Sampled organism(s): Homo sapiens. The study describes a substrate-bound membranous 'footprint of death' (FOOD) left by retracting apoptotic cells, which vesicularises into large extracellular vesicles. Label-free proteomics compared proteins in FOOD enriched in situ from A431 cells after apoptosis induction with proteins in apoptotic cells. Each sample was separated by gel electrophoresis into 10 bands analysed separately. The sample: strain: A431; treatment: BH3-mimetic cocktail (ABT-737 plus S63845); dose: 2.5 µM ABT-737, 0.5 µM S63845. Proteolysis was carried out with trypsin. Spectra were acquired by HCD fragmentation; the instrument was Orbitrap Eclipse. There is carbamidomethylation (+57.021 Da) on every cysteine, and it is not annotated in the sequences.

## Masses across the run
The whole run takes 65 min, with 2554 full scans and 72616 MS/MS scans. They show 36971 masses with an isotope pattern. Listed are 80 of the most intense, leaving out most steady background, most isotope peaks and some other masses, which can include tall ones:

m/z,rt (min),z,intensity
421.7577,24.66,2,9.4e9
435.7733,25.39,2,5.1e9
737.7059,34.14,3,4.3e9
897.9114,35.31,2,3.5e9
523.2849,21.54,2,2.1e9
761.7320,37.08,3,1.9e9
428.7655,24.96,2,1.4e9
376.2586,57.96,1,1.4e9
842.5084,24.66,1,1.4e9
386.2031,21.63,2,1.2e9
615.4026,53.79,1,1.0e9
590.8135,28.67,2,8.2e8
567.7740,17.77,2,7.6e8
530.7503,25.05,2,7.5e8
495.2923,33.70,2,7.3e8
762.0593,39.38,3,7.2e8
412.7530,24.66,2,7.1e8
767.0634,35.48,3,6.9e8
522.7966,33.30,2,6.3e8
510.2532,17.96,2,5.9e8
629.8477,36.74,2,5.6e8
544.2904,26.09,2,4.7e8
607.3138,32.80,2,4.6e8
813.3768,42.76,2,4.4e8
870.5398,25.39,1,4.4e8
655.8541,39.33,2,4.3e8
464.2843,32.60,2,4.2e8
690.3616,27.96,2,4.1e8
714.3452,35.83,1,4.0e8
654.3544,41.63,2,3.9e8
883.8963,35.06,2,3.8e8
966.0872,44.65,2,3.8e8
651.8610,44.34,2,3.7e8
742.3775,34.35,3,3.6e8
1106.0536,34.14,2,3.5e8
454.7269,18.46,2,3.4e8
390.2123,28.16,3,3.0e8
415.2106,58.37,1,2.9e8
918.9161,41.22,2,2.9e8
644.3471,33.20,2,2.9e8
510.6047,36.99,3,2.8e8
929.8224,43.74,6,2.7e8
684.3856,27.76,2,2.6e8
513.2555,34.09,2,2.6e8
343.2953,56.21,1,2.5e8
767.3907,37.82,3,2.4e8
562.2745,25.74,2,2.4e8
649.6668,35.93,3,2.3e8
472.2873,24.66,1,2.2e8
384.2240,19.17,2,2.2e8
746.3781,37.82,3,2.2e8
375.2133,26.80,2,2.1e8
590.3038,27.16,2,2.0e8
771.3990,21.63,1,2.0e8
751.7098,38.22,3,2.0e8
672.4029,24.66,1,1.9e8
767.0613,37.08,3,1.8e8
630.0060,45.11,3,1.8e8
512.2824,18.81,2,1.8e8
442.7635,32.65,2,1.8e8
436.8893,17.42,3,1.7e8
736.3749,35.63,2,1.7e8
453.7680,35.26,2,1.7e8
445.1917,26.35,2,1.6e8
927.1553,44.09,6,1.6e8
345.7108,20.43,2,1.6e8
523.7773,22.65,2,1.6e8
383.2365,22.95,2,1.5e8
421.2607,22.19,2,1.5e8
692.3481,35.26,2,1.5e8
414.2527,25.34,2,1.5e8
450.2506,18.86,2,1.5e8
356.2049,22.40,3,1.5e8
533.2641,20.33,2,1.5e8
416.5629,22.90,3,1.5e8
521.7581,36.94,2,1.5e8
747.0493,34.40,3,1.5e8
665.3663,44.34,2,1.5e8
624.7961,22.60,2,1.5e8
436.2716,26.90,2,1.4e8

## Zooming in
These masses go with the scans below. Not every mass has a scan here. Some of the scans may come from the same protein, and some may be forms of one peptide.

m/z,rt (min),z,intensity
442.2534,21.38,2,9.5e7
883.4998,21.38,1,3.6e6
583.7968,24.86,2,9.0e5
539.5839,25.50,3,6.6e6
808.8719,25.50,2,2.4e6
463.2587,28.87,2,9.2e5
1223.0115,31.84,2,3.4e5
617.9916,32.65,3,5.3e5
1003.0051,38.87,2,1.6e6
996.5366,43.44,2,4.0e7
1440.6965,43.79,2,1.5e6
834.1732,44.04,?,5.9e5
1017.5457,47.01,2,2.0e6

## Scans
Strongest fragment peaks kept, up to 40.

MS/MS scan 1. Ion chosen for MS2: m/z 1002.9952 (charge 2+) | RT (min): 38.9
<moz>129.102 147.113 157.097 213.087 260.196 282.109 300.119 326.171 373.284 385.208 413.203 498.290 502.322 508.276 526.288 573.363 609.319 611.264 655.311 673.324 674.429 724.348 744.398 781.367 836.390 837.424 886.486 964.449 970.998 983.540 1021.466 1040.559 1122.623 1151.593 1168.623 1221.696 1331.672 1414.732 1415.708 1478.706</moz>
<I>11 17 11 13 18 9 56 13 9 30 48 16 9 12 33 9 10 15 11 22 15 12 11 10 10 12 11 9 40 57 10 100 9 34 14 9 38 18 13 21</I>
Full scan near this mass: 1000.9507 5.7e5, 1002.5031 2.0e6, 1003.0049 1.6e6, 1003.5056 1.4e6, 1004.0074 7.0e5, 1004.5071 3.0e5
Peak labels: 1122.623 [y9] | 1221.696 [y10 +V] | 744.398 [y12 2+ +HE] | 970.998 [p-CH4SO 2+]
Suggested sequence: [Acetyl]-M[Oxidation]NVDHEVNLLVEEIHR (prob. 60%)

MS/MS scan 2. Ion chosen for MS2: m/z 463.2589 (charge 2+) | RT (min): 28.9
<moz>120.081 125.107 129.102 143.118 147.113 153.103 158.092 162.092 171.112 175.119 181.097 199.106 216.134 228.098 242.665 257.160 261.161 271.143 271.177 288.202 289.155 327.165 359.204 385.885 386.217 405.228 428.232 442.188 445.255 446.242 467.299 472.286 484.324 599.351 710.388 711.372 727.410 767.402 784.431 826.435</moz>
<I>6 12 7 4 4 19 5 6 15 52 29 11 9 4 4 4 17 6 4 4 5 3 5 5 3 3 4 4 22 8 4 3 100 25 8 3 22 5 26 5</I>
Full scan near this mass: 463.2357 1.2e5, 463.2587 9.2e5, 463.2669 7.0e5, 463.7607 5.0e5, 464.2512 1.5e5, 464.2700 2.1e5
Peak labels: 175.119 [y1 +R] | 288.202 [y2 +L] | 484.324 [y4 +PV] | 242.665 [y4 2+] | 599.351 [y5 +D] | 727.410 [y6 +Q] | 784.431 [y7 +G] | 199.106 [b2 +[Acetyl]-VG] | 327.165 [b3 +Q] | 442.188 [b4 +D] | 158.092 [y1-NH3] | 271.177 [y2-NH3] | 467.299 [y4-NH3] | 710.388 [y6-NH3] | 767.402 [y7-NH3] | 181.097 [b2-H2O] | 171.112 [a2]
Suggested sequence: [Acetyl]-VGQDPVLR (prob. 85%)

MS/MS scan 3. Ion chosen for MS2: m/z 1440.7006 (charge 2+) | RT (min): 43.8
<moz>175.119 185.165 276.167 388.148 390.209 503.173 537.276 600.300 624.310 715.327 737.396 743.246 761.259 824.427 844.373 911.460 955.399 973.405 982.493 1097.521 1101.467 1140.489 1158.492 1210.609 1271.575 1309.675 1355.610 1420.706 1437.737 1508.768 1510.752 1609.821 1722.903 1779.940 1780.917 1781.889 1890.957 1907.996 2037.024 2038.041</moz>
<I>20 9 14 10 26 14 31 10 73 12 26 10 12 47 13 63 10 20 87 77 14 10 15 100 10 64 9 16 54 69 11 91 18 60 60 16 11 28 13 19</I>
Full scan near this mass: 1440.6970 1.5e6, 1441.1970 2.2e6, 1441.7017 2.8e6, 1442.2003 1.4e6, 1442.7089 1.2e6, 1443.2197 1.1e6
Peak labels: 175.119 [y1 +R] | 276.167 [y2 +T] | 390.209 [y3 +N] | 537.276 [y4 +F] | 624.310 [y5 +S] | 737.396 [y6 +L] | 824.427 [y7 +S] | 911.460 [y8 +S] | 982.493 [y9 +A] | 1097.521 [y10 +D] | 1210.609 [y11 +L] | 1309.675 [y12 +V] | 1437.737 [y13 +Q] | 1508.768 [y14 +A] | 1609.821 [y15 +T] | 1722.903 [y16 +L] | 1779.940 [y17 +G] | 1907.996 [y18 +Q] | 2037.024 [y19 +E] | 600.300 [b6] | 715.327 [b7 +D] | 844.373 [b8 +E] | 973.405 [b9 +E] | 1101.467 [b10 +Q] | 1158.492 [b11 +G] | 1271.575 [b12 +L] | 1420.706 [y13-NH3] | 1890.957 [y18-NH3] | 955.399 [b9-H2O] | 1140.489 [b11-H2O] | 1355.610 [b13-NH3] | 185.165 [a2] | 388.148 [internal-SGQD] | 2038.041 [y19 isotope]
Suggested sequence: VLSGQDDEEQGLTAQVLDASSLSFNTR (prob. 99%)

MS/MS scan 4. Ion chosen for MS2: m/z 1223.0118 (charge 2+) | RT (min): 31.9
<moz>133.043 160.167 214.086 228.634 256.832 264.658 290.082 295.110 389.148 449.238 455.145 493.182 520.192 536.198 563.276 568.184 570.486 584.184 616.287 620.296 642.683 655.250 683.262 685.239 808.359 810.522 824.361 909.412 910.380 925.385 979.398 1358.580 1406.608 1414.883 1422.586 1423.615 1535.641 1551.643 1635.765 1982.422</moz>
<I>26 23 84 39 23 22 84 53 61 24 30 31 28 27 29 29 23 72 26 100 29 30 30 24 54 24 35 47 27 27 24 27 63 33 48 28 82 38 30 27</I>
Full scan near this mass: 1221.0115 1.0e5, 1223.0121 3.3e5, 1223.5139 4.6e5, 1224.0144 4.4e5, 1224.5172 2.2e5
Peak labels: 449.238 [y4] | 563.276 [y5 +N] | 620.296 [y6 +G] | 808.359 [y8 +GM] | 909.412 [y9 +T] | 1406.608 [y13] | 1535.641 [y14 +E] | 295.110 [b2 +FM[Oxidation]] | 455.145 [b3 +C] | 584.184 [b4 +E] | 683.262 [b5 +V] | 910.380 [b7 +QV] | 389.148 [internal-CEV] | 133.043 [imm(C(cam))]
Suggested sequence: FM[Oxidation]CEVQVEGYNYTGMGNSTNK (prob. 99%)

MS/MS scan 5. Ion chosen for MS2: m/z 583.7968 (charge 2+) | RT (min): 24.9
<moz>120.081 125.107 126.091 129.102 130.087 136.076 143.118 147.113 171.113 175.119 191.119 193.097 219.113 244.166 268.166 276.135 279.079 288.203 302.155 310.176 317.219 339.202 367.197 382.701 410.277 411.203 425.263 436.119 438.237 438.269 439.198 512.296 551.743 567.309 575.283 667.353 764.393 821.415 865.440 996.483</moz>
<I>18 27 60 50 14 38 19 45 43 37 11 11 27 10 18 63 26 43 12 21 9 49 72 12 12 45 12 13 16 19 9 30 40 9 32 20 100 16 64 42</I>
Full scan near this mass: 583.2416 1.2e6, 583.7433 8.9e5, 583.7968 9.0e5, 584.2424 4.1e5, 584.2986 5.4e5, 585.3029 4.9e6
Peak labels: 175.119 [y1 +R] | 288.203 [y2 +I] | 764.393 [y6] | 382.701 [y6 2+] | 865.440 [y7 +T] | 996.483 [y8 +M] | 171.113 [b1 +[Acetyl]-K] | 302.155 [b2 +M] | 143.118 [a1] | 575.283 [p-NH3 2+] | 136.076 [imm(Y)]
Suggested sequence: [Acetyl]-KMTPSYEIR (prob. 90%)

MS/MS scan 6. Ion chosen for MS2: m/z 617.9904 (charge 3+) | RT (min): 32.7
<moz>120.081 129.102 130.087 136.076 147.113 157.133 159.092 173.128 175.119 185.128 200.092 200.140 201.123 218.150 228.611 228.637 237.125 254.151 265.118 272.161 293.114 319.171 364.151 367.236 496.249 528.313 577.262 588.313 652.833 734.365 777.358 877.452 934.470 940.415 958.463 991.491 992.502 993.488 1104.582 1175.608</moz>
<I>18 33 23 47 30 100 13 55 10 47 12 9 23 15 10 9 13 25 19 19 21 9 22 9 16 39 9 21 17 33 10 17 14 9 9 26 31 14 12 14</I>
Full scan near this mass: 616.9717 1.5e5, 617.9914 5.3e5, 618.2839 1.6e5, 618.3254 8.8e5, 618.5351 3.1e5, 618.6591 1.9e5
Peak labels: 147.113 [y1 +K] | 218.150 [y2 +A] | 528.313 [y5 +PNV] | 877.452 [y8 +PHD] | 934.470 [y9 +G] | 991.491 [y10 +G] | 496.249 [y10 2+] | 1104.582 [y11 +L] | 1175.608 [y12 +A] | 588.313 [y12 2+] | 652.833 [y13 2+ +E] | 734.365 [y14 2+ +Y] | 185.128 [b2 +AL] | 272.161 [b3 +S] | 129.102 [y1-H2O] | 130.087 [y1-NH3] | 200.140 [y2-H2O] | 201.123 [y2-NH3] | 254.151 [b3-H2O] | 367.236 [b4-H2O] | 157.133 [a2] | 265.118 [internal-YE-CO] | 293.114 [internal-YE] | 364.151 [internal-YEA] | 136.076 [imm(Y)] | 992.502 [y10 isotope]
Suggested sequence: ALSIYEALGGPHDPNVAK (prob. 99%)

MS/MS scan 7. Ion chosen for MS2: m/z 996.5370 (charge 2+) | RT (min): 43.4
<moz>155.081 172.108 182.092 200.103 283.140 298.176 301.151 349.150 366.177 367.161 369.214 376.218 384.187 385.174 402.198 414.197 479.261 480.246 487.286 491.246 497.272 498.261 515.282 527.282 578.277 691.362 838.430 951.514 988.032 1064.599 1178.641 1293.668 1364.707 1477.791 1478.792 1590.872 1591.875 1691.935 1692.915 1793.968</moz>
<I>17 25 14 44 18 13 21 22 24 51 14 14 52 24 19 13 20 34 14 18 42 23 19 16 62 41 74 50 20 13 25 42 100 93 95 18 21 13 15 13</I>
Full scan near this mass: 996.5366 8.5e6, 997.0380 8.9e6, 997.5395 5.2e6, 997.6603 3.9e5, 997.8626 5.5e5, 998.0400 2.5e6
Peak labels: 376.218 [y3 +QTK] | 491.246 [y4 +D] | 578.277 [y5 +S] | 691.362 [y6 +L] | 838.430 [y7 +F] | 951.514 [y8 +I] | 1064.599 [y9 +I] | 1178.641 [y10 +N] | 1293.668 [y11 +D] | 1364.707 [y12 +A] | 1477.791 [y13 +I] | 1590.872 [y14 +I] | 1691.935 [y15 +T] | 200.103 [b2 +QA] | 301.151 [b3 +T] | 402.198 [b4 +T] | 515.282 [b5 +I] | 182.092 [b2-H2O] | 283.140 [b3-H2O] | 384.187 [b4-H2O] | 385.174 [b4-NH3] | 497.272 [b5-H2O] | 172.108 [a2] | 487.286 [a5] | 414.197 [internal-IADN] | 1478.792 [y13 isotope] | 1591.875 [y14 isotope]
Suggested sequence: QATTIIADNIIFLSDQTK (prob. 99%)

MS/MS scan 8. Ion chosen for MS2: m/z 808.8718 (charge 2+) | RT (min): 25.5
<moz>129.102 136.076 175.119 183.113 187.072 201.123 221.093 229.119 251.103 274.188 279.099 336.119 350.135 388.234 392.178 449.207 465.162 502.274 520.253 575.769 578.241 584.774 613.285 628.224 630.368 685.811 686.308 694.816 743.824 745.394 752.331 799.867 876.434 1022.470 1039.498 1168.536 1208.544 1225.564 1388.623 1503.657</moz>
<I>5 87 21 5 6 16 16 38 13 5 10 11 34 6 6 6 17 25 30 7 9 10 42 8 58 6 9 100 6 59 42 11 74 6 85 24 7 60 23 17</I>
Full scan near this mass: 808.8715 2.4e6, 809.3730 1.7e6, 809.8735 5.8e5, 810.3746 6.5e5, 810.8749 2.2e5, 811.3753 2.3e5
Peak labels: 175.119 [y1 +R] | 274.188 [y2 +V] | 388.234 [y3 +N] | 502.274 [y4 +N] | 630.368 [y5 +K] | 745.394 [y6 +D] | 876.434 [y7 +M] | 1039.498 [y8 +Y] | 520.253 [y8 2+] | 1168.536 [y9 +E] | 584.774 [y9 2+] | 1225.564 [y10 +G] | 613.285 [y10 2+] | 1388.623 [y11 +Y] | 694.816 [y11 2+] | 1503.657 [y12 +D] | 752.331 [y12 2+] | 229.119 [b2 +ID] | 392.178 [b3 +Y] | 449.207 [b4 +G] | 578.241 [b5 +E] | 1022.470 [y8-NH3] | 575.769 [y9-H2O 2+] | 1208.544 [y10-NH3] | 685.811 [y11-H2O 2+] | 686.308 [y11-NH3 2+] | 743.824 [y12-NH3 2+] | 201.123 [a2] | 799.867 [p-H2O 2+] | 187.072 [internal-GE] | 221.093 [internal-YG] | 251.103 [internal-DY-CO] | 279.099 [internal-DY] | 336.119 [internal-DYG] | 350.135 [internal-YGE] | 465.162 [internal-DYGE] | 136.076 [imm(Y)]
Suggested sequence: IDYGEYMDKNNVR (prob. 99%)

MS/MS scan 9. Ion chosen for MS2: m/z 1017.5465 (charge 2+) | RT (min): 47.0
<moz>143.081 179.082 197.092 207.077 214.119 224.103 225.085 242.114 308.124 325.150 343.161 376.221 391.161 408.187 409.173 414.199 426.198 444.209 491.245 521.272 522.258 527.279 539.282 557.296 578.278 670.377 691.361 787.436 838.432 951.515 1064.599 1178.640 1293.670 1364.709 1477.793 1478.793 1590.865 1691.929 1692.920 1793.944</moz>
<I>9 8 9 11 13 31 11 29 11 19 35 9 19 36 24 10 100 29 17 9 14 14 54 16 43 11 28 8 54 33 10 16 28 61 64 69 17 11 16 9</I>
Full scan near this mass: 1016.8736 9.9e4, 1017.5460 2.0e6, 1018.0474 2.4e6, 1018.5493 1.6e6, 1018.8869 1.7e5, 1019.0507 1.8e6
Relative to scan 7, this peptide measures about 42.02 Da heavier. Shared peaks include scan 7's y8, y9, y10, y11, y12, y13, y14 and y15. Moved by the same mass: scan 7's b3 to 343.161, b4 to 444.209, b5 to 557.296.
Peak labels: 376.221 [y3 +QTK] | 491.245 [y4 +D] | 578.278 [y5 +S] | 691.361 [y6 +L] | 838.432 [y7 +F] | 951.515 [y8 +I] | 1064.599 [y9 +I] | 1178.640 [y10 +N] | 1293.670 [y11 +D] | 1364.709 [y12 +A] | 1477.793 [y13 +I] | 1590.865 [y14 +I] | 1691.929 [y15 +T] | 242.114 [b2 +[Acetyl]-QA] | 343.161 [b3 +T] | 444.209 [b4 +T] | 557.296 [b5 +I] | 670.377 [b6 +I] | 224.103 [b2-H2O] | 225.085 [b2-NH3] | 325.150 [b3-H2O] | 426.198 [b4-H2O] | 539.282 [b5-H2O] | 143.081 [a1] | 214.119 [a2] | 414.199 [internal-IADN] | 1478.793 [y13 isotope] | 1692.920 [y15 isotope]
Suggested sequence: [Acetyl]-QATTIIADNIIFLSDQTK (prob. 90%)

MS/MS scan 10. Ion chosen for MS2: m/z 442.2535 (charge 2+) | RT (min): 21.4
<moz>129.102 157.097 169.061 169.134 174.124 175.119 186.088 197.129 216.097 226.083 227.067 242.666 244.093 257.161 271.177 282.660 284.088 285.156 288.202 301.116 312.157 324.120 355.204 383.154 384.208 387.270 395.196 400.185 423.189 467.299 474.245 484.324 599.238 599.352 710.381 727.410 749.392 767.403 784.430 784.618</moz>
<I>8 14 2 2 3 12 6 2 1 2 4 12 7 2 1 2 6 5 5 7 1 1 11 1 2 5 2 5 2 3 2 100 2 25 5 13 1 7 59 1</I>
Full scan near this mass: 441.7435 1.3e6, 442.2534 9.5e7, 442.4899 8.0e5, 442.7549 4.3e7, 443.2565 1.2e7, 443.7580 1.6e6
Against scan 2, the neutral mass is about 42.01 Da lighter. Recurring here: that scan's y1, y2, y4, y4 2+, y5, y6 and y7. Moved by the same mass: scan 2's b2 to 157.097, b3 to 285.156, b4 to 400.185.
Peak labels: 175.119 [y1 +R] | 288.202 [y2 +L] | 387.270 [y3 +V] | 484.324 [y4 +P] | 242.666 [y4 2+] | 599.352 [y5 +D] | 727.410 [y6 +Q] | 784.430 [y7 +G] | 157.097 [b2 +VG] | 285.156 [b3 +Q] | 400.185 [b4 +D] | 271.177 [y2-NH3] | 467.299 [y4-NH3] | 710.381 [y6-NH3] | 355.204 [y6-H2O 2+] | 767.403 [y7-NH3] | 384.208 [y7-NH3 2+] | 383.154 [b4-NH3] | 129.102 [a2] | 257.161 [a3] | 169.134 [internal-PV-CO] | 186.088 [internal-GQ] | 197.129 [internal-PV] | 216.097 [internal-QD-CO] | 244.093 [internal-QD] | 301.116 [internal-GQD] | 312.157 [internal-DPV]
Suggested sequence: VGQDPVLR (prob. 99%)

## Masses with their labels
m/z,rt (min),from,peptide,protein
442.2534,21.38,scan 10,VGQDPVLR,SSBP1
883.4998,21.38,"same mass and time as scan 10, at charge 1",VGQDPVLR,SSBP1
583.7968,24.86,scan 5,[Acetyl]-KMTPSYEIR,DHX9
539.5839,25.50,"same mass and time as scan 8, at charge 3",IDYGEYMDKNNVR,SSBP1
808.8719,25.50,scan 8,IDYGEYMDKNNVR,SSBP1
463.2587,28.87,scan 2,[Acetyl]-VGQDPVLR,SSBP1
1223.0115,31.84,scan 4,FM[Oxidation]CEVQVEGYNYTGMGNSTNK,DHX9
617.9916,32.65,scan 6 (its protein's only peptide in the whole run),ALSIYEALGGPHDPNVAK,KLC3 (rests on one peptide)
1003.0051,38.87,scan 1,[Acetyl]-M[Oxidation]NVDHEVNLLVEEIHR (uncertain),"ABRACL, if the peptide is right"
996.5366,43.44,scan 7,QATTIIADNIIFLSDQTK,SSBP1
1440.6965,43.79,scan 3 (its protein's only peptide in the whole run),VLSGQDDEEQGLTAQVLDASSLSFNTR,SFT2D1 (rests on one peptide)
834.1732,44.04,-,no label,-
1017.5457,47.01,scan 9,[Acetyl]-QATTIIADNIIFLSDQTK,SSBP1

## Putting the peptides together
- Scans 2, 7, 8, 9 and 10: 3 peptides of Single-stranded DNA-binding protein, mitochondrial (SSBP1, Q04837). These scans cover residues 39-46, 114-126 and 128-145 of its 148 residues.
- Scans 4 and 5: 2 peptides of ATP-dependent RNA helicase A (DHX9, Q08211). These scans cover residues 16-24 and 34-54 of its 1270 residues.